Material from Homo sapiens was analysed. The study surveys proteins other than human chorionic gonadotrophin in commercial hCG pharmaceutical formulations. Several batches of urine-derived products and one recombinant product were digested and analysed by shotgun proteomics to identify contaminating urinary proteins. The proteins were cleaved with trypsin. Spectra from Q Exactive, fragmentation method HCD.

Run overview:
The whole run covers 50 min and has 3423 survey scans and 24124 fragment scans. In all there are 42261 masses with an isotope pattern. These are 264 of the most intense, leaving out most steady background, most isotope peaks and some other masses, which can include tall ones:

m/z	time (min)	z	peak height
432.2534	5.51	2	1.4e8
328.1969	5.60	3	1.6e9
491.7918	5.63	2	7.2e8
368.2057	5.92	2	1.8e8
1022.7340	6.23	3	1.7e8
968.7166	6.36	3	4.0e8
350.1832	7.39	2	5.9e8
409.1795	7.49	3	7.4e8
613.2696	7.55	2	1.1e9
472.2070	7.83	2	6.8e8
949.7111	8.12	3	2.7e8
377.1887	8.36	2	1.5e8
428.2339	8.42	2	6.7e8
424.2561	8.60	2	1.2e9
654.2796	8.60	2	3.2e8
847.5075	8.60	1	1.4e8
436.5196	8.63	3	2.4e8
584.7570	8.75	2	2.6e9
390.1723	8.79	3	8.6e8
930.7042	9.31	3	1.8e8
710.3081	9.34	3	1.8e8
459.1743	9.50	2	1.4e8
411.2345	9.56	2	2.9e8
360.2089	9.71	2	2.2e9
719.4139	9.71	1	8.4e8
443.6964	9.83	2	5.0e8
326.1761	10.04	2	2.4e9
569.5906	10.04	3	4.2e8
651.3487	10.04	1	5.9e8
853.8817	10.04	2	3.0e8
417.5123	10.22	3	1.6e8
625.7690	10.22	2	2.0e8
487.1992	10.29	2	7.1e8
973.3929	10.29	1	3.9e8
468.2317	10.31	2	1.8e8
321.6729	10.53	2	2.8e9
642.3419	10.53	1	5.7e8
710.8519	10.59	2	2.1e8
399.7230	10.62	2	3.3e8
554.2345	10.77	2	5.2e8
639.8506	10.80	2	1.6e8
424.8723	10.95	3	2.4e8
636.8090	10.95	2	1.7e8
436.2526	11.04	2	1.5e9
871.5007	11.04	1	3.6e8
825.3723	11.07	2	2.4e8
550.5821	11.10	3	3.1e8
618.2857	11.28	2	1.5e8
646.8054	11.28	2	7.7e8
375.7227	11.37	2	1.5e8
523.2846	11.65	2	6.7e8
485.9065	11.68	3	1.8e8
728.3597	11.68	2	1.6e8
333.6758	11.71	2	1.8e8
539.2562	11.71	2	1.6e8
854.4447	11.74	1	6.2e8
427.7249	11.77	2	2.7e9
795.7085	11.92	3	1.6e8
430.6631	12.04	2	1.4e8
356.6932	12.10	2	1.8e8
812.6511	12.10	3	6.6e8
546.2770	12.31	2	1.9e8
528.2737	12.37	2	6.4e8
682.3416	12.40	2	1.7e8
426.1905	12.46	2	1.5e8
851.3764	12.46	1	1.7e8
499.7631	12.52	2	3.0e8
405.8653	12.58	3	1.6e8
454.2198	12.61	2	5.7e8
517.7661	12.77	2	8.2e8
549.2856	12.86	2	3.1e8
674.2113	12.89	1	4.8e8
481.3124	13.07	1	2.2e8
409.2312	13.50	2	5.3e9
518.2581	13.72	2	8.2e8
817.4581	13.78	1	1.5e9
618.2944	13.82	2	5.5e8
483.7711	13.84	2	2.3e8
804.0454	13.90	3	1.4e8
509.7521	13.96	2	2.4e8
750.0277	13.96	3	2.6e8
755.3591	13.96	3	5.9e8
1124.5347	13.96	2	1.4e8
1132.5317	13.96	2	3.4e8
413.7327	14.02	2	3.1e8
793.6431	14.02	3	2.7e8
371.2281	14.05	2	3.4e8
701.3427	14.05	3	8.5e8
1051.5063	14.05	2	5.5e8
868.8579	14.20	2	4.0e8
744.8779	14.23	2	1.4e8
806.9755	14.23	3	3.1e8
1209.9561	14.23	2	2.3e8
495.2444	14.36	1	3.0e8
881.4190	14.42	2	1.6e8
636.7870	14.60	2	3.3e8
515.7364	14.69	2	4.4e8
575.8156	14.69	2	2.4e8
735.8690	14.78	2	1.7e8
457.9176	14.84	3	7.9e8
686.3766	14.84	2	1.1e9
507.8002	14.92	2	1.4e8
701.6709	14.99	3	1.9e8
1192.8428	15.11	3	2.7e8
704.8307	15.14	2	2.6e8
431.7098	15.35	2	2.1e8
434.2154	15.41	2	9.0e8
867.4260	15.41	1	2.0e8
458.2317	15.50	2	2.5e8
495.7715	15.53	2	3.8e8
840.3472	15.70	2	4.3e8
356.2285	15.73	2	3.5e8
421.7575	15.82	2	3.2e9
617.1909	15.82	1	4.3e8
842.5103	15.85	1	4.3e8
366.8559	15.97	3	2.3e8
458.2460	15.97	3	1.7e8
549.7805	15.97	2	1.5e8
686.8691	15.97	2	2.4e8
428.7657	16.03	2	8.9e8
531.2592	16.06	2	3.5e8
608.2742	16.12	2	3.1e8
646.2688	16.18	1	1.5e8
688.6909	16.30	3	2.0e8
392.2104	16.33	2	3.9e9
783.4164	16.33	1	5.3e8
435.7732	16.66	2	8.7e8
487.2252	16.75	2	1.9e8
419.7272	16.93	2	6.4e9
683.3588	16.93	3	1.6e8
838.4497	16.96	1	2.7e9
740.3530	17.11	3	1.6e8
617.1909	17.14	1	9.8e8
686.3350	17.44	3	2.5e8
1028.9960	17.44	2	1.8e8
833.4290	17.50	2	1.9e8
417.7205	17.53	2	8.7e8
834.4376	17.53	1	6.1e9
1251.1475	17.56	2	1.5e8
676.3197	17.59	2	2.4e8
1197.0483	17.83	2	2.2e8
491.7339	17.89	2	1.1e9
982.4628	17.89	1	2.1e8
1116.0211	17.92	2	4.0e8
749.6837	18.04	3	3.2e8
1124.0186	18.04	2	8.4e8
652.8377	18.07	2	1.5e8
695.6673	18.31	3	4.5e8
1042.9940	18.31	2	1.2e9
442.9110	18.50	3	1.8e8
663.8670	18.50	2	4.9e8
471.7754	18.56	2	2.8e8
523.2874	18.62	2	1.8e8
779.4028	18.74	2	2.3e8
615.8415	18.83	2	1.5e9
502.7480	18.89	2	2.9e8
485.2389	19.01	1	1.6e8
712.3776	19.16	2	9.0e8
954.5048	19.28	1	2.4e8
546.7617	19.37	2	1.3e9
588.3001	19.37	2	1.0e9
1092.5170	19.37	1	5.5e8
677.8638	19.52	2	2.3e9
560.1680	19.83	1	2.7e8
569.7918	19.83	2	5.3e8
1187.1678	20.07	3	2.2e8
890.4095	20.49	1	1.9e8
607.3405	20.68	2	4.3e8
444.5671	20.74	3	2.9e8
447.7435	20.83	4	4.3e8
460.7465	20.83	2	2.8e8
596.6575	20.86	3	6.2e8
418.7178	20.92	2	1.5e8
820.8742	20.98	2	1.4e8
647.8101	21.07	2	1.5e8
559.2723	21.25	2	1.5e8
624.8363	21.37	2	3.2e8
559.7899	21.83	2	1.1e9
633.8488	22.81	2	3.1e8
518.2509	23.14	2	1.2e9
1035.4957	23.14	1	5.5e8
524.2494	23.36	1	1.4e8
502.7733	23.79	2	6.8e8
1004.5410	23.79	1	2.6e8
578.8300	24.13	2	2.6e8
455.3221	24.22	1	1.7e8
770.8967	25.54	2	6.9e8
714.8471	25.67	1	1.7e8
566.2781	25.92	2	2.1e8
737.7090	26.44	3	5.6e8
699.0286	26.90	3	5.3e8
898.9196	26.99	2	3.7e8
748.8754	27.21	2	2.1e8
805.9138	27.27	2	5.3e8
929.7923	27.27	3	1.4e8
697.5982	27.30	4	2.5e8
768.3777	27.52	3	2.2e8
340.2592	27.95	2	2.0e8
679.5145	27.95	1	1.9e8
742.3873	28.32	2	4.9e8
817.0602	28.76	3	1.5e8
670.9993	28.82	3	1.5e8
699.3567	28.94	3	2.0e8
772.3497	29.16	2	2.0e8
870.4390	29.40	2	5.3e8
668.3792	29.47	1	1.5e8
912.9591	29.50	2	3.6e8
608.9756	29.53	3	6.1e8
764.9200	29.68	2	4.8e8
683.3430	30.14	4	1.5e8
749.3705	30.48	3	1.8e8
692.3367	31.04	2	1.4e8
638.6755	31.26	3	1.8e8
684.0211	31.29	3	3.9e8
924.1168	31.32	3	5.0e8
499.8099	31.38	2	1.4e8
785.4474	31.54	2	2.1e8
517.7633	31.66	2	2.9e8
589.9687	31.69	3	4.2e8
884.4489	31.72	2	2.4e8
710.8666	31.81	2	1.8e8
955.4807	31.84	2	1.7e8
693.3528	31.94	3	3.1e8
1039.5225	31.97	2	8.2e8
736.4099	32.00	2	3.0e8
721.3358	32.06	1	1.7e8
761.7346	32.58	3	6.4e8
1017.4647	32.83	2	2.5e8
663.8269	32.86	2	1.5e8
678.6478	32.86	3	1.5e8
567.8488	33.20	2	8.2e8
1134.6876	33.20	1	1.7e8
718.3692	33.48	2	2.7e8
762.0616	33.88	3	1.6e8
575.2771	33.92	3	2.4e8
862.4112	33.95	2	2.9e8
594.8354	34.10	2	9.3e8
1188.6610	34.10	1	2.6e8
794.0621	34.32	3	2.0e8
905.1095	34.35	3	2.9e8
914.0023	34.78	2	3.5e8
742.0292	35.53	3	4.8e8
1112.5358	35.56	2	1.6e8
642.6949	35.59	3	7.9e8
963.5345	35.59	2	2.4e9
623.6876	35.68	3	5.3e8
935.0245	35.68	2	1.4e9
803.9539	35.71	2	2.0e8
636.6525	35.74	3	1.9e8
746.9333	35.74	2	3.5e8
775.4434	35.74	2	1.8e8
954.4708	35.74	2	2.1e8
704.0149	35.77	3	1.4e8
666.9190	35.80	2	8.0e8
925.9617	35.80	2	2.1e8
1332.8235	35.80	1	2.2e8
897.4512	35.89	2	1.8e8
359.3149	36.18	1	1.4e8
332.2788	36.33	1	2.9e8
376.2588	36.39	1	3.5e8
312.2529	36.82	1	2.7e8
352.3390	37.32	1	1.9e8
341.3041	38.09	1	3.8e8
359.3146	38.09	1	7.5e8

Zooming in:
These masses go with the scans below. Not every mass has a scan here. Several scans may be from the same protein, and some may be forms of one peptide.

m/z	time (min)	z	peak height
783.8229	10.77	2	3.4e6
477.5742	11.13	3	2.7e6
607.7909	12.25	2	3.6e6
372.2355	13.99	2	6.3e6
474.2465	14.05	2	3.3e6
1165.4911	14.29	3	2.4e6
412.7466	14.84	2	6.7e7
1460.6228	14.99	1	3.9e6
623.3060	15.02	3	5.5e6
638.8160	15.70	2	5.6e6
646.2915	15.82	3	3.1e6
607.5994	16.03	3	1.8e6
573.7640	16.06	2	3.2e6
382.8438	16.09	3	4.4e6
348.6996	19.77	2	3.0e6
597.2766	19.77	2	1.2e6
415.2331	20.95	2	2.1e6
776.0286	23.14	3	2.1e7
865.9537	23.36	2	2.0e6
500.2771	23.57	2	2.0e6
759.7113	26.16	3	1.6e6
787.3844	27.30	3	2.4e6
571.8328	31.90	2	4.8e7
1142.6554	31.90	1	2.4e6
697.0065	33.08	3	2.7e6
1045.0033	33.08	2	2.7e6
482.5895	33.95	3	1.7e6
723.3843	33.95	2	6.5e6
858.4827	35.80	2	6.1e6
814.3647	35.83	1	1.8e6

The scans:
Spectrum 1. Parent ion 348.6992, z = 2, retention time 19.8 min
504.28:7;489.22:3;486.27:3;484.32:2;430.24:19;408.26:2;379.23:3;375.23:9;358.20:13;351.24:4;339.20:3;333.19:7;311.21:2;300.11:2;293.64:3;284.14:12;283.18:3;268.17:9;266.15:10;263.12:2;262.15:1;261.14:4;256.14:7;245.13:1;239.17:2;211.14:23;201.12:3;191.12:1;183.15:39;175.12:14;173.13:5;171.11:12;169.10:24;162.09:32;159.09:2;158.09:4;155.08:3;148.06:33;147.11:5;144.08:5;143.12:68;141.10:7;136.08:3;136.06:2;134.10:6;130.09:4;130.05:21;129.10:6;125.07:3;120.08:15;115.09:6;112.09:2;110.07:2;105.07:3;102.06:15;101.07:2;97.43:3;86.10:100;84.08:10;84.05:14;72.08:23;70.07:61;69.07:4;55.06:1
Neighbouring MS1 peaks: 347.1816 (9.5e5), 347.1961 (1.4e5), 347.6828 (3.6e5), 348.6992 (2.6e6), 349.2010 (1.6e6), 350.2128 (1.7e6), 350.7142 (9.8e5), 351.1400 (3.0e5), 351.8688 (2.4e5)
Proposed sequence: GLPAPIE
ID confidence: 0.95
Lower-ranked matches: none
From: Immunoglobulin heavy constant gamma 2 (IGHG2, P01859) (or a close relative)
Ion assignments:
m/z 70.07: P immonium
m/z 84.05: E-H2O immonium
m/z 86.10: L/I immonium
m/z 102.06: E immonium
m/z 130.05: y1-H2O
m/z 141.10: internal-PA-CO
m/z 143.12: a2
m/z 148.06: y1
m/z 169.10: internal-PA
m/z 171.11: b2
m/z 183.15: internal-LP-CO
m/z 211.14: internal-LP
m/z 261.14: y2
m/z 266.15: internal-PAP
m/z 268.17: b3
m/z 311.21: a4
m/z 339.20: b4
m/z 358.20: y3
m/z 379.23: internal-LPAP

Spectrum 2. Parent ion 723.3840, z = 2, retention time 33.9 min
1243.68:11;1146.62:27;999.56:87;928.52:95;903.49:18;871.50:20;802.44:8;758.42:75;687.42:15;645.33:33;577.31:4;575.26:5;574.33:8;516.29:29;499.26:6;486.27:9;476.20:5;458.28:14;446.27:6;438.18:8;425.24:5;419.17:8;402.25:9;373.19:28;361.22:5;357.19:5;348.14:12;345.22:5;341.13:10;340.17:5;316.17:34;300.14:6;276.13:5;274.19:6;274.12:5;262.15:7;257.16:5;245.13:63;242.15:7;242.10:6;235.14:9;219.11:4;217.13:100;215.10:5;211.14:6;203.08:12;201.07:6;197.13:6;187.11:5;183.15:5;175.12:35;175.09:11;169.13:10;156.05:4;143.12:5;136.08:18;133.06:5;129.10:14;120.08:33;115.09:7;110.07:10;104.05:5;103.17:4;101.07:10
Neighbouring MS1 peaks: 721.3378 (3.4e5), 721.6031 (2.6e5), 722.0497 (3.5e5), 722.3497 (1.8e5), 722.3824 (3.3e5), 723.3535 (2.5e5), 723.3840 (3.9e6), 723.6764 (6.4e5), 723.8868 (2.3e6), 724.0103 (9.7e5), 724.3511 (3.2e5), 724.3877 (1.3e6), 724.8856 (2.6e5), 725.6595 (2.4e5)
Proposed sequence: VCPFAGILENGAVR
ID confidence: 0.99
Lower-ranked matches: none
From: Beta-2-glycoprotein 1 (APOH, P02749)
Ion assignments:
m/z 120.08: F immonium
m/z 175.09: a2
m/z 175.12: y1
m/z 201.07: internal-CP
m/z 203.08: b2
m/z 217.13: internal-PF-CO
m/z 219.11: internal-FA
m/z 242.15: internal-AGI
m/z 245.13: internal-PF
m/z 257.16: y2-NH3
m/z 274.19: y2
m/z 276.13: internal-FAG
m/z 300.14: b3
m/z 316.17: internal-PFA
m/z 345.22: y3
m/z 348.14: internal-CPF
m/z 373.19: internal-PFAG
m/z 402.25: y4
m/z 486.27: internal-PFAGI
m/z 499.26: y5-NH3
m/z 516.29: y5
m/z 575.26: b6
m/z 645.33: y6
m/z 758.42: y7
m/z 871.50: y8
m/z 928.52: y9
m/z 999.56: y10
m/z 1146.62: y11
m/z 1243.68: y12

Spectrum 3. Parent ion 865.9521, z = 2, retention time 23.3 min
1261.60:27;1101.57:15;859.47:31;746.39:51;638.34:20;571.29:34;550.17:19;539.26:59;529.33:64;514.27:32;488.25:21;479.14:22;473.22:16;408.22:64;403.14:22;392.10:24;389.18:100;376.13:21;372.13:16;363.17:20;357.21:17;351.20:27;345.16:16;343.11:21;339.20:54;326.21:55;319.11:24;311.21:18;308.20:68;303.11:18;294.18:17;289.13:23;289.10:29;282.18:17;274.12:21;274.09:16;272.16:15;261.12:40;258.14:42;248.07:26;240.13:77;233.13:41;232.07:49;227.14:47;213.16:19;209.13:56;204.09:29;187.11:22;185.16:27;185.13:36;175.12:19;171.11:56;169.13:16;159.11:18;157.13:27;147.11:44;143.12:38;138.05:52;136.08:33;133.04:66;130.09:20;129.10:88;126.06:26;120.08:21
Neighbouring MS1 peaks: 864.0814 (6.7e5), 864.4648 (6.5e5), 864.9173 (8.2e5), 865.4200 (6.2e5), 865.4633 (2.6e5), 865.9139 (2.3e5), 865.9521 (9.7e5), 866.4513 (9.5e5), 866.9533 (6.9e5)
Proposed sequence: AVSVIC(+57.02)NQLGC(+57.02)PTAIK
ID confidence: 0.99
Lower-ranked matches: none
From: Scavenger receptor cysteine-rich type 1 protein M130 (CD163, Q86VB7)
Ion assignments:
m/z 129.10: y1-H2O
m/z 130.09: y1-NH3
m/z 133.04: C(cam) immonium
m/z 143.12: a2
m/z 147.11: y1
m/z 171.11: b2
m/z 240.13: b3-H2O
m/z 258.14: b3
m/z 339.20: b4-H2O
m/z 357.21: b4
m/z 403.14: internal-C(+57.02)NQ
m/z 529.33: y5
m/z 746.39: y7
m/z 859.47: y8
m/z 1101.57: y10
m/z 1261.60: y11

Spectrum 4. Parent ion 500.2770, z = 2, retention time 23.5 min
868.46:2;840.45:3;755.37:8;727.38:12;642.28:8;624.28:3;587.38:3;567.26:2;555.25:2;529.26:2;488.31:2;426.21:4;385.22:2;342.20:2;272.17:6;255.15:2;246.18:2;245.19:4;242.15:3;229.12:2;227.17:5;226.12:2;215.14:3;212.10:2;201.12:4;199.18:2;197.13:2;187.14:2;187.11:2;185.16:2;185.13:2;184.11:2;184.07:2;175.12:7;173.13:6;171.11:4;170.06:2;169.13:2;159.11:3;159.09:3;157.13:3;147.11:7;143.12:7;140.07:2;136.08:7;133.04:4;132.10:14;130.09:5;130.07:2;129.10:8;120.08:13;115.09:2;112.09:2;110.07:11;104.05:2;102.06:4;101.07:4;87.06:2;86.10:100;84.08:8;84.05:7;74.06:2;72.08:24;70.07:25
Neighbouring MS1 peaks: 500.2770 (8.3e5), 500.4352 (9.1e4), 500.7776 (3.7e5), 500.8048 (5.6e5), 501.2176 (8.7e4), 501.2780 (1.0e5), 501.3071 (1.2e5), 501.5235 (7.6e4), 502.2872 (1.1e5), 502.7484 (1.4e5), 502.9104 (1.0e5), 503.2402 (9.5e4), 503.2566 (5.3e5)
Proposed sequence: RGPDESLLI
ID confidence: 0.70
Lower-ranked matches: none
From: CMRF35-like molecule 9 (CD300LG, Q6UXG3), if the peptide is right
Ion assignments:
m/z 70.07: P immonium
m/z 84.05: E-H2O immonium
m/z 86.10: L/I immonium
m/z 102.06: E immonium
m/z 112.09: R-NH3 immonium
m/z 132.10: y1
m/z 173.13: internal-SL-CO
m/z 201.12: internal-SL
m/z 227.17: y2-H2O
m/z 245.19: y2
m/z 426.21: b4
m/z 555.25: b5
m/z 624.28: b6-H2O
m/z 642.28: b6
m/z 727.38: a7
m/z 755.37: b7
m/z 840.45: a8
m/z 868.46: b8

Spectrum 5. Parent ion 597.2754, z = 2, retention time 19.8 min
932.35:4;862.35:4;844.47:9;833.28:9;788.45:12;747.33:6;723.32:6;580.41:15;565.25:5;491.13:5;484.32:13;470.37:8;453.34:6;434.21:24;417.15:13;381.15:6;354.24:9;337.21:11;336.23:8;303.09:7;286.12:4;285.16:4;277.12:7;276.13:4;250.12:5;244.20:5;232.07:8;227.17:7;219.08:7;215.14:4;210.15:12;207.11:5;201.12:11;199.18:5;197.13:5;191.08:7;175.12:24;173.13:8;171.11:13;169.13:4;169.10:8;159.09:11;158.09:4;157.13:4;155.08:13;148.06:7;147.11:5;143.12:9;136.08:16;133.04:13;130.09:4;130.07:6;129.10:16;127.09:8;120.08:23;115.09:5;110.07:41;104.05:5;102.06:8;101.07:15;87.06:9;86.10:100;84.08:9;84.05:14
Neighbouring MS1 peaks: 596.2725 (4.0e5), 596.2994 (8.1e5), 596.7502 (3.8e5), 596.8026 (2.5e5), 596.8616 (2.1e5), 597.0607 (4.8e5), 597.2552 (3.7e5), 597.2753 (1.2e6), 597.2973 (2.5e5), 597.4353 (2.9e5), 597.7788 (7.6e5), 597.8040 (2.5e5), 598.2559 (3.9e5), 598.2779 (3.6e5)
Proposed sequence: LGNWSAMPSCK
ID confidence: 0.90
Lower-ranked matches: none
From: Beta-2-glycoprotein 1 (APOH, P02749)
Ion assignments:
m/z 84.08: K-NH3 immonium
m/z 86.10: L/I immonium
m/z 87.06: N immonium
m/z 104.05: M immonium
m/z 129.10: y1-H2O
m/z 130.09: y1-NH3
m/z 143.12: a2
m/z 147.11: y1
m/z 159.09: W immonium
m/z 171.11: b2
m/z 250.12: y2
m/z 285.16: b3
m/z 434.21: y4
m/z 565.25: y5
m/z 723.32: y7

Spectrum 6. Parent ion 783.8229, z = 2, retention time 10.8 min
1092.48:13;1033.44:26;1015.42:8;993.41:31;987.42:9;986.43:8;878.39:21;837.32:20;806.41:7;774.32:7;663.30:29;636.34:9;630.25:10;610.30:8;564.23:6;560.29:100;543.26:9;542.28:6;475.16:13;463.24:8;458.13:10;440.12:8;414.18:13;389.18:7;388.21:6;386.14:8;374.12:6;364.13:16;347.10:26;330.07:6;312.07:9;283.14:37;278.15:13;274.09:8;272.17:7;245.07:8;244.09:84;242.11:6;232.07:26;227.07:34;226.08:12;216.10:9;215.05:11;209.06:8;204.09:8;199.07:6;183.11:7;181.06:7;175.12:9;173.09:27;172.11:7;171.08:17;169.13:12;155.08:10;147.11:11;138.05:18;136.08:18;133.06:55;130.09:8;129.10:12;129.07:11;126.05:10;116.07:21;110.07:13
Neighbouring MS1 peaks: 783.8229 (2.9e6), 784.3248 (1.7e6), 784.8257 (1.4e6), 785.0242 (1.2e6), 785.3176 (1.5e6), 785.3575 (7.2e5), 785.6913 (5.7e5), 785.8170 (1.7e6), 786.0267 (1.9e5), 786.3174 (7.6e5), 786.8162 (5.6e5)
Proposed sequence: DQCQVDSQCPGQMK
ID confidence: 0.99
Lower-ranked matches: none
From: WAP four-disulfide core domain protein 2 (WFDC2, Q14508)
Ion assignments:
m/z 129.10: y1-H2O
m/z 130.09: y1-NH3
m/z 147.11: y1
m/z 155.08: internal-PG
m/z 216.10: a2
m/z 226.08: b2-H2O
m/z 227.07: b2-NH3
m/z 232.07: internal-QC
m/z 244.09: b2
m/z 278.15: y2
m/z 283.14: internal-PGQ
m/z 330.07: b3-NH3
m/z 347.10: b3
m/z 389.18: y3-NH3
m/z 414.18: internal-PGQM
m/z 458.13: b4-NH3
m/z 463.24: y4
m/z 475.16: b4
m/z 543.26: y5-NH3
m/z 560.29: y5
m/z 663.30: y6
m/z 774.32: y7-NH3
m/z 878.39: y8
m/z 993.41: y9
m/z 1092.48: y10

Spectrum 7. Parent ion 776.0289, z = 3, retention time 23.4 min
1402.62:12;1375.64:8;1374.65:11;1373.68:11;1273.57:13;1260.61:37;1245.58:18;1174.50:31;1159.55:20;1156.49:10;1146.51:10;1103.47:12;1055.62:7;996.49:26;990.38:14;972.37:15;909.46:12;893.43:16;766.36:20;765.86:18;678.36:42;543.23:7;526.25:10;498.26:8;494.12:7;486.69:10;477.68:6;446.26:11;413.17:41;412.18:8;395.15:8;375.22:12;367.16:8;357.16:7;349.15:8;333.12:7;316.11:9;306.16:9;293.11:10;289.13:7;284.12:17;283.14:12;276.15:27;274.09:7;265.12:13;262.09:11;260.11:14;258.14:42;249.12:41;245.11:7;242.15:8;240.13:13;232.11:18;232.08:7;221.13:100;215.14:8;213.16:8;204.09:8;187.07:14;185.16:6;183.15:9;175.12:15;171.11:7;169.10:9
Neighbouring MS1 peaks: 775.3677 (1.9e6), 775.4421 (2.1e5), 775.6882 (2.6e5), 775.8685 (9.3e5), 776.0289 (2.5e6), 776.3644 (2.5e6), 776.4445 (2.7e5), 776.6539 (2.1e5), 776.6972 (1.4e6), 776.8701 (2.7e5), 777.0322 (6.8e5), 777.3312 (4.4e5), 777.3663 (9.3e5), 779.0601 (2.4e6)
Proposed sequence: TFYEPGEEITYSCKPGYVSR
ID confidence: 0.99
Lower-ranked matches: none
From: Beta-2-glycoprotein 1 (APOH, P02749)
Ion assignments:
m/z 175.12: y1
m/z 221.13: a2
m/z 249.12: b2
m/z 284.12: internal-EPG
m/z 316.11: internal-GEE
m/z 412.18: b3
m/z 413.17: internal-EPGE
m/z 526.25: internal-PGEEI
m/z 678.36: y6
m/z 893.43: y16++
m/z 909.46: y8
m/z 996.49: y9
m/z 1159.55: y10
m/z 1260.61: y11
m/z 1373.68: y12

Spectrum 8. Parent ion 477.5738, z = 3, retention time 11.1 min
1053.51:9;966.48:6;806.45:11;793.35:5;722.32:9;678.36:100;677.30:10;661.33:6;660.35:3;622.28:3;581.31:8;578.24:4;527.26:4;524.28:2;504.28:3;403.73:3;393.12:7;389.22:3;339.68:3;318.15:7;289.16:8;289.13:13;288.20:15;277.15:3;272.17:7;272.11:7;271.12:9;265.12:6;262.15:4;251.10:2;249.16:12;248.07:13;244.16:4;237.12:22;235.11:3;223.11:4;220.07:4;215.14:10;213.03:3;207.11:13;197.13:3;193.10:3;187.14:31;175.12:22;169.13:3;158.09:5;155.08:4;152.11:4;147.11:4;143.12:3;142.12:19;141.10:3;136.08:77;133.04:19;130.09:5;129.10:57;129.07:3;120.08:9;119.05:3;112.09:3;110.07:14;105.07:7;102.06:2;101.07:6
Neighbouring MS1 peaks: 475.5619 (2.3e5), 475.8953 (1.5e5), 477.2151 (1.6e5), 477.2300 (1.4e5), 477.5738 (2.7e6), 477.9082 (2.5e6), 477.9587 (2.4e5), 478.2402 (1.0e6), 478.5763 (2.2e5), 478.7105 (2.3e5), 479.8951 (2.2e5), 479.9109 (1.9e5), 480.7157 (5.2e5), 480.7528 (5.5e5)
Proposed sequence: ITYSC(+57.02)KPGYVSR
ID confidence: 0.99
Lower-ranked matches: none
From: Beta-2-glycoprotein 1 (APOH, P02749)
Ion assignments:
m/z 112.09: R-NH3 immonium
m/z 133.04: C(cam) immonium
m/z 136.08: Y immonium
m/z 155.08: internal-PG
m/z 158.09: y1-NH3
m/z 175.12: y1
m/z 187.14: a2
m/z 197.13: b2-H2O
m/z 215.14: b2
m/z 220.07: internal-SC(+57.02)-CO
m/z 223.11: internal-YS-CO
m/z 248.07: internal-SC(+57.02)
m/z 251.10: internal-YS
m/z 262.15: y2
m/z 289.13: internal-C(+57.02)K
m/z 318.15: internal-PGY
m/z 339.68: y6++
m/z 403.73: y7++
m/z 524.28: y4
m/z 527.26: y9++
m/z 581.31: y5
m/z 660.35: y6-H2O
m/z 661.33: y6-NH3
m/z 678.36: y6
m/z 806.45: y7
m/z 966.48: y8
m/z 1053.51: y9

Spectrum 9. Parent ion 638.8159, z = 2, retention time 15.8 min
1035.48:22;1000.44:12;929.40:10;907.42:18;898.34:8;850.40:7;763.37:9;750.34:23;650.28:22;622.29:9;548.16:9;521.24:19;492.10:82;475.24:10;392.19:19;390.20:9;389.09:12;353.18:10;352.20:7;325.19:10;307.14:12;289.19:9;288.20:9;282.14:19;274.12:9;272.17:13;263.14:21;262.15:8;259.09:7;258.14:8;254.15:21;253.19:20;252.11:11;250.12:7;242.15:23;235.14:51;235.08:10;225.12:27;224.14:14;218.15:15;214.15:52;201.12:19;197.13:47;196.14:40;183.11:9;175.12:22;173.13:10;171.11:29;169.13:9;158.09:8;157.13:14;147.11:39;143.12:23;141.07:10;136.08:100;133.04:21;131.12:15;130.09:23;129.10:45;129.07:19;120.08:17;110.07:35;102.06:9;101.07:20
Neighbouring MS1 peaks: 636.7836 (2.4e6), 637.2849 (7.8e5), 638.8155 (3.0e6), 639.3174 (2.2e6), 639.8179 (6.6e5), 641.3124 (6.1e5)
Proposed sequence: QLGAGSIEECAAK
ID confidence: 0.99
Lower-ranked matches: none
From: Plasminogen (PLG, P00747)
Ion assignments:
m/z 101.07: a1
m/z 102.06: E immonium
m/z 129.10: y1-H2O
m/z 130.09: y1-NH3
m/z 147.11: y1
m/z 201.12: y2-NH3
m/z 214.15: a2
m/z 218.15: y2
m/z 224.14: b2-H2O
m/z 225.12: b2-NH3
m/z 242.15: b2
m/z 258.14: internal-GSI
m/z 282.14: b3-NH3
m/z 289.19: y3
m/z 352.20: b4-H2O
m/z 353.18: b4-NH3
m/z 392.19: y4
m/z 521.24: y5
m/z 650.28: y6
m/z 763.37: y7
m/z 850.40: y8
m/z 907.42: y9
m/z 1035.48: y11

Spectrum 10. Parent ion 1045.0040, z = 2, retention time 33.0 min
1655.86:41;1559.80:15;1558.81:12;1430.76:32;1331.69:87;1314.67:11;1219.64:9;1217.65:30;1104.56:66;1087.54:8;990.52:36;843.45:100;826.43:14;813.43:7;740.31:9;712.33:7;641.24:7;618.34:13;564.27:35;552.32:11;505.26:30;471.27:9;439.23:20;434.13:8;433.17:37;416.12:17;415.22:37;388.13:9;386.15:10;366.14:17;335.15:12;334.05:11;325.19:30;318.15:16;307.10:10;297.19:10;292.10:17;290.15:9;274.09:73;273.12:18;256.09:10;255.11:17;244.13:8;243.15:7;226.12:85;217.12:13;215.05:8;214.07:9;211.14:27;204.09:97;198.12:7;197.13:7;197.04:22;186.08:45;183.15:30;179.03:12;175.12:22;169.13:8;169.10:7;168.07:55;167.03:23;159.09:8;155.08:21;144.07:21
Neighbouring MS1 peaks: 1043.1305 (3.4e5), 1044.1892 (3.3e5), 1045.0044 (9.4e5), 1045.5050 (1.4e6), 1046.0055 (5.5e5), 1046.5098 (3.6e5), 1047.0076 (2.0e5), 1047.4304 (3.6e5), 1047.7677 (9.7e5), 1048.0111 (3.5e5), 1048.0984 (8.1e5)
Proposed sequence: EGSC(+57.02)PQVNINFPQLGLC(+57.02)R
ID confidence: 0.99
Lower-ranked matches: none
From: WAP four-disulfide core domain protein 2 (WFDC2, Q14508)
Ion assignments:
m/z 175.12: y1
m/z 325.19: internal-PQV
m/z 335.15: y2
m/z 386.15: internal-C(+57.02)PQ
m/z 416.12: b4-H2O
m/z 434.13: b4
m/z 439.23: internal-PQVN
m/z 505.26: y4
m/z 552.32: internal-PQVNI
m/z 618.34: y5
m/z 641.24: b6-H2O
m/z 740.31: b7-H2O
m/z 826.43: y7-NH3
m/z 843.45: y7
m/z 990.52: y8
m/z 1087.54: y9-NH3
m/z 1104.56: y9
m/z 1217.65: y10
m/z 1314.67: y11-NH3
m/z 1331.69: y11
m/z 1430.76: y12
m/z 1558.81: y13
m/z 1559.80: y13 13C
m/z 1655.86: y14

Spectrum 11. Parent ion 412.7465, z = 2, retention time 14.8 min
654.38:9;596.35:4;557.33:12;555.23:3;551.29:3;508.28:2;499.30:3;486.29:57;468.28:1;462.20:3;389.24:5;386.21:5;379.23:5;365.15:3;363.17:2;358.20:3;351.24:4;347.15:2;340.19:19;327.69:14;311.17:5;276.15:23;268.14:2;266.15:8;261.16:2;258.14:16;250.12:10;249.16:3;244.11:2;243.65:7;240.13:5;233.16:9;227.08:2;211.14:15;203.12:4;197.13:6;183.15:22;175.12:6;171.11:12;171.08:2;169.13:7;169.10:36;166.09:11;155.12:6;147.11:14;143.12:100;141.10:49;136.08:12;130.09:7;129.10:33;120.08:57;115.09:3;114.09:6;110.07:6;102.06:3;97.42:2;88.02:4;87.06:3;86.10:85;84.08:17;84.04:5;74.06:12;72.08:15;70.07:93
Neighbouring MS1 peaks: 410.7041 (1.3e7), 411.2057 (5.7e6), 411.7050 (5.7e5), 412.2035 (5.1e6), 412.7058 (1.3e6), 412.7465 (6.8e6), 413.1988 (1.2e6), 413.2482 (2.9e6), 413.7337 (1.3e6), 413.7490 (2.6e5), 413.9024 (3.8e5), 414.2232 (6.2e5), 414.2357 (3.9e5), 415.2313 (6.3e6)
Relative to scan 1, the neutral mass is about 128.09 Da heavier. Recurring here: scan 1's b2. Shifted by that mass: that scan's y1 to 276.15 (y2 here), y2 to 389.24 (y3 here), y3 to 486.29 (y4 here).
Proposed sequence: GLPAPIEK
ID confidence: 0.99
Lower-ranked matches: none
From: Immunoglobulin heavy constant gamma 2 (IGHG2, P01859) (or a close relative)
Ion assignments:
m/z 70.07: P immonium
m/z 84.04: E-H2O immonium
m/z 84.08: K-NH3 immonium
m/z 86.10: L/I immonium
m/z 102.06: E immonium
m/z 129.10: y1-H2O
m/z 130.09: y1-NH3
m/z 141.10: internal-PA-CO
m/z 143.12: a2
m/z 147.11: y1
m/z 169.10: internal-PA
m/z 171.11: b2
m/z 183.15: internal-LP-CO
m/z 211.14: internal-LP
m/z 243.65: y4++
m/z 258.14: y2-H2O
m/z 266.15: internal-PAP
m/z 276.15: y2
m/z 327.69: y6++
m/z 340.19: internal-PIE
m/z 379.23: internal-LPAP
m/z 389.24: y3
m/z 468.28: y4-H2O
m/z 486.29: y4
m/z 508.28: internal-PAPIE
m/z 557.33: y5
m/z 654.38: y6

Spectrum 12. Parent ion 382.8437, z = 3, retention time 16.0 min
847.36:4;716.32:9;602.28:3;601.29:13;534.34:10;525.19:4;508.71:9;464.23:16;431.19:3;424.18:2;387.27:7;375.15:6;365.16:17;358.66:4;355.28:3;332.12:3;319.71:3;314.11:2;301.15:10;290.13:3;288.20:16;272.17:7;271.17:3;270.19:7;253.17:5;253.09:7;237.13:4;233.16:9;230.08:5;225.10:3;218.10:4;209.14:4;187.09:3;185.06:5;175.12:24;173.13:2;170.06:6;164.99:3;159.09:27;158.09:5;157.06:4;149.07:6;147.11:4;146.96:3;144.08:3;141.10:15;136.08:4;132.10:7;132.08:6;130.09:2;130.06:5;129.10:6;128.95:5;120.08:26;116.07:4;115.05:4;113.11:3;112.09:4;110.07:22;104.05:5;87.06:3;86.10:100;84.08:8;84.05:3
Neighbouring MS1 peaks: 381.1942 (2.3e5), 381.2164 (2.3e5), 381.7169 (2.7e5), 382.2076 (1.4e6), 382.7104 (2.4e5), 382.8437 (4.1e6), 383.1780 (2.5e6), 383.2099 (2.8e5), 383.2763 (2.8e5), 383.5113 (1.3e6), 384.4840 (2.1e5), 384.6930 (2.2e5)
Proposed sequence: IWMDHVSCR
ID confidence: 0.99
Lower-ranked matches: none
From: Scavenger receptor cysteine-rich type 1 protein M130 (CD163, Q86VB7)
Ion assignments:
m/z 86.10: L/I immonium
m/z 104.05: M immonium
m/z 110.07: H immonium
m/z 112.09: R-NH3 immonium
m/z 158.09: y1-NH3
m/z 159.09: W immonium
m/z 175.12: y1
m/z 209.14: internal-HV-CO
m/z 225.10: internal-DH-CO
m/z 237.13: internal-HV
m/z 253.09: internal-DH
m/z 272.17: a2
m/z 301.15: y5++
m/z 358.66: y6++
m/z 365.16: y3
m/z 424.18: y7++
m/z 464.23: y4
m/z 508.71: y8-NH3++
m/z 601.29: y5
m/z 716.32: y6
m/z 847.36: y7

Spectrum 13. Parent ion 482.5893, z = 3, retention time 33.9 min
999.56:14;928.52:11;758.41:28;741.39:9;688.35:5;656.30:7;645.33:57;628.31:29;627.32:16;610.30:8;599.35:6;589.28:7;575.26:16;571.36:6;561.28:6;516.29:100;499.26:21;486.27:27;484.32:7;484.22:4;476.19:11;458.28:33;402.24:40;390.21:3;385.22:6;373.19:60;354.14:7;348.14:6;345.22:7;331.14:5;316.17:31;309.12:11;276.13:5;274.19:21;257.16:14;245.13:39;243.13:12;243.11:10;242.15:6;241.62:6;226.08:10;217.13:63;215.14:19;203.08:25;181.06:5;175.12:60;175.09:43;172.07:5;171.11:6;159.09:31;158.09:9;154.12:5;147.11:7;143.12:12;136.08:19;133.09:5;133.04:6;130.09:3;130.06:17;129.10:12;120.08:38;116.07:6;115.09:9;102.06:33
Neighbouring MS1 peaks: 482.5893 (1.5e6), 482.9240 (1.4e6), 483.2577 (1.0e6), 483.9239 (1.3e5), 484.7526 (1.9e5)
Same neutral mass as scan 2, at another charge and at about the same time. Recurring here: that scan's y2, y3, y4, y5, y6, y7, y9 and y10.
Proposed sequence: VCPFAGILENGAVR
ID confidence: 0.99
Lower-ranked matches: none
From: Beta-2-glycoprotein 1 (APOH, P02749)
Ion assignments:
m/z 102.06: E immonium
m/z 120.08: F immonium
m/z 143.12: internal-GI-CO
m/z 158.09: y1-NH3
m/z 171.11: internal-GI
m/z 172.07: internal-NG
m/z 175.09: a2
m/z 175.12: y1
m/z 203.08: b2
m/z 215.14: internal-LE-CO
m/z 217.13: internal-PF-CO
m/z 242.15: internal-AGI
m/z 243.11: internal-NGA
m/z 243.13: internal-LE
m/z 245.13: internal-PF
m/z 257.16: y2-NH3
m/z 274.19: y2
m/z 276.13: internal-FAG
m/z 316.17: internal-PFA
m/z 345.22: y3
m/z 348.14: internal-CPF
m/z 373.19: internal-PFAG
m/z 385.22: y4-NH3
m/z 402.24: y4
m/z 486.27: internal-PFAGI
m/z 499.26: y5-NH3
m/z 516.29: y5
m/z 575.26: b6
m/z 599.35: internal-PFAGIL
m/z 627.32: y6-H2O
m/z 628.31: y6-NH3
m/z 645.33: y6
m/z 688.35: b7
m/z 741.39: y7-NH3
m/z 758.41: y7
m/z 928.52: y9
m/z 999.56: y10

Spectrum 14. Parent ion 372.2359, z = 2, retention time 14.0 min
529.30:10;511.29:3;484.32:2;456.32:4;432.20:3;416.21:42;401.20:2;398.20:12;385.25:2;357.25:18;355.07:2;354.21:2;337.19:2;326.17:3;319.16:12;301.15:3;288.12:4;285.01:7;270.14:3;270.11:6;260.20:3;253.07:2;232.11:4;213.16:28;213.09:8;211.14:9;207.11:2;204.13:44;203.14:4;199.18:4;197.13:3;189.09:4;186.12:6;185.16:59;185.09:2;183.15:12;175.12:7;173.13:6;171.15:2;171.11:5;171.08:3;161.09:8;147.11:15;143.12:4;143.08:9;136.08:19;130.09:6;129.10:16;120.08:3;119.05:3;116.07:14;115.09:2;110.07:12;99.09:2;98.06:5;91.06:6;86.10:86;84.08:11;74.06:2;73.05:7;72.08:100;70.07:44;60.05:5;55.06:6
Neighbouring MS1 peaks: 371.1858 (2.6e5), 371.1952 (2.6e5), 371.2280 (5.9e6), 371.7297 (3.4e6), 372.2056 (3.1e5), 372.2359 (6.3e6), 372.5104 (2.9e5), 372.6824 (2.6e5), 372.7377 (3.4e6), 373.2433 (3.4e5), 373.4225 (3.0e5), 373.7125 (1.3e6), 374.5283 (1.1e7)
Proposed sequence: STVVPLK
ID confidence: 0.80
Lower-ranked matches: none
From: Beta-2-glycoprotein 1 (APOH, P02749), if the peptide is right
Ion assignments:
m/z 60.05: a1
m/z 70.07: P immonium
m/z 72.08: V immonium
m/z 74.06: T immonium
m/z 84.08: K-NH3 immonium
m/z 86.10: L/I immonium
m/z 129.10: y1-H2O
m/z 130.09: y1-NH3
m/z 147.11: y1
m/z 161.09: a2
m/z 171.08: b2-H2O
m/z 183.15: internal-PL-CO
m/z 189.09: b2
m/z 197.13: internal-VP
m/z 211.14: internal-PL
m/z 260.20: y2
m/z 270.14: b3-H2O
m/z 357.25: y3
m/z 456.32: y4

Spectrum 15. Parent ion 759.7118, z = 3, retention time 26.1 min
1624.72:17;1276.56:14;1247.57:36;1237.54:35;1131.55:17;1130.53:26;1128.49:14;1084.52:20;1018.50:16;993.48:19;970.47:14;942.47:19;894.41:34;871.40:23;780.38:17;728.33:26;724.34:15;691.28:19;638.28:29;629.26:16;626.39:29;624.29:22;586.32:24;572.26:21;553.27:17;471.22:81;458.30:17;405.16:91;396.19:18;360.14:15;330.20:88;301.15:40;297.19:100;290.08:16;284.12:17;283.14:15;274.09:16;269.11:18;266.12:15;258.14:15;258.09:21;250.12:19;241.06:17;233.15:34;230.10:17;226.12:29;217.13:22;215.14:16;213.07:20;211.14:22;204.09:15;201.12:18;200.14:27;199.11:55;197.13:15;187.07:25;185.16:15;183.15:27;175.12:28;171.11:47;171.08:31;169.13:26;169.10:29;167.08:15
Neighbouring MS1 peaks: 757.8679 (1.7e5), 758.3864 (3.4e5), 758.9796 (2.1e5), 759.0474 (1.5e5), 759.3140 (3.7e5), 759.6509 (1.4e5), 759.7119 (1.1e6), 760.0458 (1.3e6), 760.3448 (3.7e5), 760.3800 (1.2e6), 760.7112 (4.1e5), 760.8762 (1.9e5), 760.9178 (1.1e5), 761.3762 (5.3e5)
Proposed sequence: C(+57.02)PFPSRPDNGFVNYPAKPTL
ID confidence: 0.90
Lower-ranked matches: none
From: Beta-2-glycoprotein 1 (APOH, P02749)
Ion assignments:
m/z 215.14: y2-H2O
m/z 230.10: a2
m/z 233.15: y2
m/z 297.19: internal-PAK
m/z 330.20: y3
m/z 405.16: b3
m/z 458.30: y4
m/z 553.27: internal-PSRPD
m/z 626.39: y6
m/z 638.28: b11++
m/z 728.33: b6-NH3
m/z 1128.49: b10

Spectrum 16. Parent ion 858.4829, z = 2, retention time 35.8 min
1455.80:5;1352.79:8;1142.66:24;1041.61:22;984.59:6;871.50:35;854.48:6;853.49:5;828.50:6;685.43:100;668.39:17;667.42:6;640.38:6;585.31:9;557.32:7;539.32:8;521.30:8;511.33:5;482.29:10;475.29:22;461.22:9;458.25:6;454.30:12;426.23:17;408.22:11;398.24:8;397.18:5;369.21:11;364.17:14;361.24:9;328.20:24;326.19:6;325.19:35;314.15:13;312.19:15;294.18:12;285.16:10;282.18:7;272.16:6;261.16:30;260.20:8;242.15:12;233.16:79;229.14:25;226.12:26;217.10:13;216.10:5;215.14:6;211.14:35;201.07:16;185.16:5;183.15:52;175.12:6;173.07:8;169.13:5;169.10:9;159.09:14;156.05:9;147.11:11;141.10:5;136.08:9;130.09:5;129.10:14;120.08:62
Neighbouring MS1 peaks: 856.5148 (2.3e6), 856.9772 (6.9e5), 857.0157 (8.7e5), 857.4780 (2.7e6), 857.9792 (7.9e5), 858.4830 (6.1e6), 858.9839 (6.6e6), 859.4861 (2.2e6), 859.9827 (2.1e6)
Proposed sequence: FICPLTGLWPINTLK
ID confidence: 0.99
Lower-ranked matches: none
From: Beta-2-glycoprotein 1 (APOH, P02749)
Ion assignments:
m/z 120.08: F immonium
m/z 129.10: y1-H2O
m/z 130.09: y1-NH3
m/z 147.11: y1
m/z 159.09: W immonium
m/z 173.07: internal-CP-CO
m/z 183.15: internal-PL-CO
m/z 201.07: internal-CP
m/z 211.14: internal-PL
m/z 215.14: internal-LT
m/z 216.10: internal-NT
m/z 217.10: internal-IC
m/z 233.16: a2
m/z 260.20: y2
m/z 261.16: b2
m/z 272.16: internal-LTG
m/z 294.18: internal-PLT-H2O
m/z 312.19: internal-PLT
m/z 314.15: internal-ICP
m/z 325.19: internal-PIN
m/z 361.24: y3
m/z 364.17: b3
m/z 369.21: internal-PLTG
m/z 426.23: internal-PINT
m/z 461.22: b4
m/z 475.29: y4
m/z 482.29: internal-PLTGL
m/z 539.32: internal-PINTL
m/z 667.42: y6-H2O
m/z 668.39: y6-NH3
m/z 685.43: y6
m/z 853.49: y7-H2O
m/z 854.48: y7-NH3
m/z 871.50: y7
m/z 984.59: y8
m/z 1041.61: y9
m/z 1142.66: y10
m/z 1352.79: y12
m/z 1455.80: y13

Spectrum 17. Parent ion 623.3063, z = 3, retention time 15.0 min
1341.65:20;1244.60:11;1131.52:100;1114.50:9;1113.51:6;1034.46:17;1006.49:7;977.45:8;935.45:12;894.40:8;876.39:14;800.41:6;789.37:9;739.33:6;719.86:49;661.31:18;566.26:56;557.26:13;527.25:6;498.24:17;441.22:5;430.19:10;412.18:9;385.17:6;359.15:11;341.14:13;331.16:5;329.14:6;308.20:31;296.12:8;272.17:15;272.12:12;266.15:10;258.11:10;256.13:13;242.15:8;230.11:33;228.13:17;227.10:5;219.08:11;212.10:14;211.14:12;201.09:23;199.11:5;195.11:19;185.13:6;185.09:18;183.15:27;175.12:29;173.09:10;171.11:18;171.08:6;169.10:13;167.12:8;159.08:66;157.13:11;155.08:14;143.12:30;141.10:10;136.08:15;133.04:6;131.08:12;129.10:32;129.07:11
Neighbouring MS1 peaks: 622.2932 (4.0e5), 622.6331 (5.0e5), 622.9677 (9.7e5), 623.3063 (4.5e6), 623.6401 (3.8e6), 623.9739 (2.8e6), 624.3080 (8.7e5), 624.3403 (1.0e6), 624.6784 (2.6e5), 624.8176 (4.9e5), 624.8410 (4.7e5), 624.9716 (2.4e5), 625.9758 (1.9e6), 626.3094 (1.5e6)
Proposed sequence: TGAEAPPLPGTSQYGHER
ID confidence: 0.99
Lower-ranked matches: none
From: CMRF35-like molecule 9 (CD300LG, Q6UXG3)
Ion assignments:
m/z 129.07: internal-GA
m/z 131.08: a2
m/z 136.08: Y immonium
m/z 141.10: internal-AP-CO
m/z 155.08: internal-PG
m/z 159.08: b2
m/z 167.12: internal-PP-CO
m/z 169.10: internal-AP
m/z 173.09: internal-AE-CO
m/z 175.12: y1
m/z 183.15: internal-PL-CO
m/z 195.11: internal-PP
m/z 201.09: internal-AE
m/z 211.14: internal-PL
m/z 212.10: b3-H2O
m/z 230.11: b3
m/z 256.13: internal-PGT
m/z 258.11: internal-GAE
m/z 266.15: internal-APP
m/z 272.12: internal-AEA
m/z 308.20: internal-PPL
m/z 329.14: internal-GAEA
m/z 331.16: a4
m/z 341.14: b4-H2O
m/z 359.15: b4
m/z 412.18: b5-H2O
m/z 430.19: b5
m/z 441.22: y3
m/z 498.24: y4
m/z 527.25: b6
m/z 557.26: y10-H2O++
m/z 566.26: y10++
m/z 661.31: y5
m/z 719.86: y13++
m/z 789.37: y6
m/z 876.39: y7
m/z 977.45: y8
m/z 1034.46: y9
m/z 1113.51: y10-H2O
m/z 1131.52: y10
m/z 1244.60: y11
m/z 1341.65: y12

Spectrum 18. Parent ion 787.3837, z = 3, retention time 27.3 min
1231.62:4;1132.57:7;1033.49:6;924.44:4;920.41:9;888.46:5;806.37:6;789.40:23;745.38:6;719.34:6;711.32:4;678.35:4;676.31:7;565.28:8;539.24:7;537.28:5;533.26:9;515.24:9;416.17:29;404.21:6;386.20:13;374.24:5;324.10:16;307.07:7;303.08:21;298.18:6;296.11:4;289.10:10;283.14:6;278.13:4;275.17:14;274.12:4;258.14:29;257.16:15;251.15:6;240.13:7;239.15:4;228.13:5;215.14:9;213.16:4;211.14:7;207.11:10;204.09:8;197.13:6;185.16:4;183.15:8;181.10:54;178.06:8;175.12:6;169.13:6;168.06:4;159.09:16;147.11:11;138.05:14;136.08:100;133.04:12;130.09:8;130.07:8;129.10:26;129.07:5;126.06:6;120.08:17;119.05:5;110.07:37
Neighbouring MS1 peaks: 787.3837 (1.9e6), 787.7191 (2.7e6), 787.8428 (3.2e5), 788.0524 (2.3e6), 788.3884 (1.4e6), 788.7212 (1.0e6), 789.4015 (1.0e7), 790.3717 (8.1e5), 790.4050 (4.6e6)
Proposed sequence: YC(+57.02)QLENAHLVVINSWEEQK
ID confidence: 0.99
Lower-ranked matches: none
From: Asialoglycoprotein receptor 2 (ASGR2, P07307)
Ion assignments:
m/z 110.07: H immonium
m/z 129.10: y1-H2O
m/z 130.09: y1-NH3
m/z 133.04: C(cam) immonium
m/z 136.08: Y immonium
m/z 147.11: y1
m/z 159.09: W immonium
m/z 185.16: internal-LV-CO
m/z 213.16: internal-LV
m/z 228.13: internal-IN
m/z 251.15: internal-HL
m/z 257.16: y2-H2O
m/z 258.14: y2-NH3
m/z 274.12: internal-SW
m/z 275.17: y2
m/z 289.10: internal-C(+57.02)Q
m/z 296.11: a2
m/z 324.10: b2
m/z 386.20: y3-H2O
m/z 404.21: y3
m/z 515.24: y4-H2O
m/z 533.26: y4
m/z 719.34: y5
m/z 806.37: y6
m/z 920.41: y7
m/z 1033.49: y8
m/z 1132.57: y9
m/z 1231.62: y10

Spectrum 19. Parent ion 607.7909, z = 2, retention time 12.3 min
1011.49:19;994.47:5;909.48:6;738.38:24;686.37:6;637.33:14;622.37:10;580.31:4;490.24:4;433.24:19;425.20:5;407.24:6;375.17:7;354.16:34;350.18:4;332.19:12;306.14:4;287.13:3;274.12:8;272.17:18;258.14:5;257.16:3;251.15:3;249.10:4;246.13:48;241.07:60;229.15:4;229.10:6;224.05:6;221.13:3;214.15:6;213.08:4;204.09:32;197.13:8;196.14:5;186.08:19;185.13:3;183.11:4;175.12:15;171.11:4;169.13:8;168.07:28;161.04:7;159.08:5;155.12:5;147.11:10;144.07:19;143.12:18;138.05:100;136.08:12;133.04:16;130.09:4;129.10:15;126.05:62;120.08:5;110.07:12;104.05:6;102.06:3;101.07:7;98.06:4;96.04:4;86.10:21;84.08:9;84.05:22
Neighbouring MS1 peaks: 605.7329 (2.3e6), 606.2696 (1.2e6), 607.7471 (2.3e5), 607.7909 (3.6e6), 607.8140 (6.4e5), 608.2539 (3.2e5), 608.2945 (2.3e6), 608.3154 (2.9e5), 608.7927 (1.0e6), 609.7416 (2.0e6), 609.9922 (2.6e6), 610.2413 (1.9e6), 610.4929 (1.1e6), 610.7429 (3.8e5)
Proposed sequence: C(+57.02)LTGFTGQK plus O-linked sugar of composition HexNAc1 (+203.079 Da), site not determined
ID confidence: 0.90
Lower-ranked matches: none
From: NBPF family member NBPF26 (NBPF26, B4DH59) (or a close relative)
Ion assignments:
m/z 84.05: Q-NH3 immonium
m/z 84.08: K-NH3 immonium
m/z 86.10: L/I immonium
m/z 101.07: Q immonium
m/z 120.08: F immonium
m/z 129.10: y1-H2O
m/z 130.09: y1-NH3
m/z 133.04: a1
m/z 138.05: HexNAc fragment
m/z 144.07: HexNAc fragment
m/z 147.11: y1
m/z 159.08: internal-TG
m/z 168.07: HexNAc-2H2O
m/z 186.08: HexNAc-H2O
m/z 204.09: HexNAc
m/z 246.13: a2
m/z 257.16: y2-H2O
m/z 258.14: y2-NH3
m/z 274.12: b2
m/z 287.13: internal-TGQ
m/z 306.14: internal-TGF
m/z 332.19: y3
m/z 375.17: b3
m/z 433.24: y4
m/z 580.31: y5
m/z 637.33: y6
m/z 738.38: y7
m/z 1011.49: Y0

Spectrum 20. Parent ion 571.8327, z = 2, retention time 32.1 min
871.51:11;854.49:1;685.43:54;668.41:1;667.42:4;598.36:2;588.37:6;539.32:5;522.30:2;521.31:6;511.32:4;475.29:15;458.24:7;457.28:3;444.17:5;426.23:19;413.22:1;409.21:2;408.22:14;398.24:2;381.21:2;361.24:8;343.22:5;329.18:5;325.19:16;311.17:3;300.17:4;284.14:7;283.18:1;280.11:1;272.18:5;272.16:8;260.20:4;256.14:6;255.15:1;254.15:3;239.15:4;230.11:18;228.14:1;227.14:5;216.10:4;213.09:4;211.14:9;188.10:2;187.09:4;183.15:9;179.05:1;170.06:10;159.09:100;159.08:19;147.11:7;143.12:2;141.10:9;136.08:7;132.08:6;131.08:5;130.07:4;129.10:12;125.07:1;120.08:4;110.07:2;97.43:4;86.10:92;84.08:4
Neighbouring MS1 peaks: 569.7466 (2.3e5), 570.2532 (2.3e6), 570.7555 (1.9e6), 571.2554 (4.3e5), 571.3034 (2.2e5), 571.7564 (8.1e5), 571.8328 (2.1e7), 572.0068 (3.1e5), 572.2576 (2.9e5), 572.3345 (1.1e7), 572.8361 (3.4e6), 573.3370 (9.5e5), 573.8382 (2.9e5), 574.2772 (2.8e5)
Compared with scan 16, this peptide measures about 573.30 Da lighter. The peaks in common include scan 16's y1, y2, y3, y4, y6 and y7.
Proposed sequence: TGLWPINTLK
ID confidence: 0.99
Lower-ranked matches: none
From: Beta-2-glycoprotein 1 (APOH, P02749)
Ion assignments:
m/z 84.08: K-NH3 immonium
m/z 86.10: L/I immonium
m/z 129.10: y1-H2O
m/z 131.08: a2
m/z 147.11: y1
m/z 159.08: b2
m/z 159.09: W immonium
m/z 183.15: internal-PI-CO
m/z 188.10: internal-NT-CO
m/z 211.14: internal-PI
m/z 216.10: internal-NT
m/z 228.14: internal-IN
m/z 254.15: b3-H2O
m/z 256.14: internal-WP-CO
m/z 260.20: y2
m/z 272.16: b3
m/z 272.18: internal-LW-CO
m/z 284.14: internal-WP
m/z 300.17: internal-LW
m/z 325.19: internal-PIN
m/z 343.22: y6++
m/z 361.24: y3
m/z 426.23: internal-PINT
m/z 457.28: y4-H2O
m/z 458.24: b4
m/z 475.29: y4
m/z 521.31: y9++
m/z 539.32: internal-PINTL
m/z 588.37: y5
m/z 667.42: y6-H2O
m/z 668.41: y6-NH3
m/z 685.43: y6
m/z 871.51: y7

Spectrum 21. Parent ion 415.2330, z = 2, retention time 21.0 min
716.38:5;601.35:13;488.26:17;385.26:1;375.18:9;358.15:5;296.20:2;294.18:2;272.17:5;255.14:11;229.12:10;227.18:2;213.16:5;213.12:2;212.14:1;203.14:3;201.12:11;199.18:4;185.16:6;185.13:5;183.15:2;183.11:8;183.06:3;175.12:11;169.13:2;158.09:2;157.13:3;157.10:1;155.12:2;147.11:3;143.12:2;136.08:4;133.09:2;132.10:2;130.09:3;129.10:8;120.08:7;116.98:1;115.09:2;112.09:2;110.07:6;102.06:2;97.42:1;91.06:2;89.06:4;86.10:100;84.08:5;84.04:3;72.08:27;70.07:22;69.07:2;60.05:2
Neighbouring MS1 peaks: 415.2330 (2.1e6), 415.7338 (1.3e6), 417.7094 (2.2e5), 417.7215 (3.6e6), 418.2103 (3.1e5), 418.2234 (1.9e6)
Proposed sequence: LDIICPR
ID confidence: 0.99
Lower-ranked matches: none
From: Ephrin-B1 (EFNB1, P98172) (or a close relative)
Ion assignments:
m/z 70.07: P immonium
m/z 86.10: L/I immonium
m/z 112.09: R-NH3 immonium
m/z 158.09: y1-NH3
m/z 175.12: y1
m/z 199.18: internal-II-CO
m/z 201.12: a2
m/z 227.18: internal-II
m/z 229.12: b2
m/z 255.14: y2-NH3
m/z 272.17: y2
m/z 358.15: y3-NH3
m/z 375.18: y3
m/z 488.26: y4
m/z 601.35: y5
m/z 716.38: y6

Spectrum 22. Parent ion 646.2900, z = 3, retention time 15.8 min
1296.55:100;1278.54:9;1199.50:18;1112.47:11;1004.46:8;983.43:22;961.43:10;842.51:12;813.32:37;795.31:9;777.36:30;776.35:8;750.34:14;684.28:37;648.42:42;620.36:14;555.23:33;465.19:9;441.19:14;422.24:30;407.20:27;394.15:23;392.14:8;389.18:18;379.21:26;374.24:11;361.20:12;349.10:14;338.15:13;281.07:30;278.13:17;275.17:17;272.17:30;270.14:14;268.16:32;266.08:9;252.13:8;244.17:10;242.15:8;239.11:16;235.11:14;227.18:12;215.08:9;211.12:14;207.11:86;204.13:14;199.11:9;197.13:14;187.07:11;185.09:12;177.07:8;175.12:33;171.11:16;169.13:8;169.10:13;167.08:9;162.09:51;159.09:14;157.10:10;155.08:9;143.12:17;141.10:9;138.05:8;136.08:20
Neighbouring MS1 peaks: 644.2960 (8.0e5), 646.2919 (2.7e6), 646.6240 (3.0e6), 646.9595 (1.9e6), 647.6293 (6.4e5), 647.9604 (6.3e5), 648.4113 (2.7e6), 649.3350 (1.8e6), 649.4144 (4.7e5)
Proposed sequence: FSPATHPSEGLEENYCR
ID confidence: 0.99
Lower-ranked matches: none
From: Plasminogen (PLG, P00747)
Ion assignments:
m/z 136.08: Y immonium
m/z 175.12: y1
m/z 207.11: a2
m/z 235.11: b2
m/z 252.13: internal-PAT-H2O
m/z 270.14: internal-PAT
m/z 278.13: y2
m/z 407.20: internal-PATH
m/z 441.19: y3
m/z 555.23: y4
m/z 684.28: y5
m/z 795.31: y6-H2O
m/z 813.32: y6
m/z 983.43: y8
m/z 1112.47: y9
m/z 1199.50: y10
m/z 1278.54: y11-H2O
m/z 1296.55: y11

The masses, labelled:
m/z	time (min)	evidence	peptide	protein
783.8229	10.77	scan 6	DQCQVDSQCPGQMK	WFDC2
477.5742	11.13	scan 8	ITYSC(+57.02)KPGYVSR	APOH
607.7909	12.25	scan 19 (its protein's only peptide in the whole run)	C(+57.02)LTGFTGQK and O-linked sugar of composition HexNAc1 (+203.079 Da), position not fixed by the fragments	NBPF26 (or a close relative) (rests on one peptide)
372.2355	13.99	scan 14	STVVPLK (uncertain)	APOH, if the peptide is right
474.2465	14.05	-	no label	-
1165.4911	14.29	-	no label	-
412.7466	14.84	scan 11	GLPAPIEK	IGHG2 (or a close relative)
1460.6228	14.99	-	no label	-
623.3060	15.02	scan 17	TGAEAPPLPGTSQYGHER	CD300LG
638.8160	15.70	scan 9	QLGAGSIEECAAK	PLG
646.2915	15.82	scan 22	FSPATHPSEGLEENYCR	PLG
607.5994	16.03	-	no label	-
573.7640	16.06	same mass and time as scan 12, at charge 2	IWMDHVSCR	CD163
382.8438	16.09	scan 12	IWMDHVSCR	CD163
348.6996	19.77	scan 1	GLPAPIE	IGHG2 (or a close relative)
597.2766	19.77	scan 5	LGNWSAMPSCK	APOH
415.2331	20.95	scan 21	LDIICPR	EFNB1 (or a close relative)
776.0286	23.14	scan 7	TFYEPGEEITYSCKPGYVSR	APOH
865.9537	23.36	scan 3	AVSVIC(+57.02)NQLGC(+57.02)PTAIK	CD163
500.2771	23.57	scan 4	RGPDESLLI (uncertain)	CD300LG, if the peptide is right
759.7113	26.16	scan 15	C(+57.02)PFPSRPDNGFVNYPAKPTL	APOH
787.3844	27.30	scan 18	YC(+57.02)QLENAHLVVINSWEEQK	ASGR2
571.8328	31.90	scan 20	TGLWPINTLK	APOH
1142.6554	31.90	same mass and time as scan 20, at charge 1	TGLWPINTLK	APOH
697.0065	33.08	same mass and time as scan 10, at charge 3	EGSC(+57.02)PQVNINFPQLGLC(+57.02)R	WFDC2
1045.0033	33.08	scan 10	EGSC(+57.02)PQVNINFPQLGLC(+57.02)R	WFDC2
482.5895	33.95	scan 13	VCPFAGILENGAVR	APOH
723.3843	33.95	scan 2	VCPFAGILENGAVR	APOH
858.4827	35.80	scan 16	FICPLTGLWPINTLK	APOH
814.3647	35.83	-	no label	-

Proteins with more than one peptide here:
- Scans 1 and 11: 2 peptides of Immunoglobulin heavy constant gamma 2 (IGHG2, P01859). These scans cover residues 206-213 of its 395 residues. Each could also come from a close relative.
- Scans 2, 5, 7, 8, 13, 15, 16 and 20: 7 peptides of Beta-2-glycoprotein 1 (APOH, P02749). These scans cover residues 39-58, 64-78, 83-96, 205-224 and 251-261 of its 345 residues. Scan 14 may belong here too.
- Scans 3 and 12: 2 peptides of Scavenger receptor cysteine-rich type 1 protein M130 (CD163, Q86VB7). These scans cover residues 84-99 and 113-121 of its 1156 residues.
- Scans 6 and 10: 2 peptides of WAP four-disulfide core domain protein 2 (WFDC2, Q14508). These scans cover residues 77-108 of its 124 residues.
- Scans 9 and 22: 2 peptides of Plasminogen (PLG, P00747). These scans cover residues 40-52 and 137-153 of its 810 residues.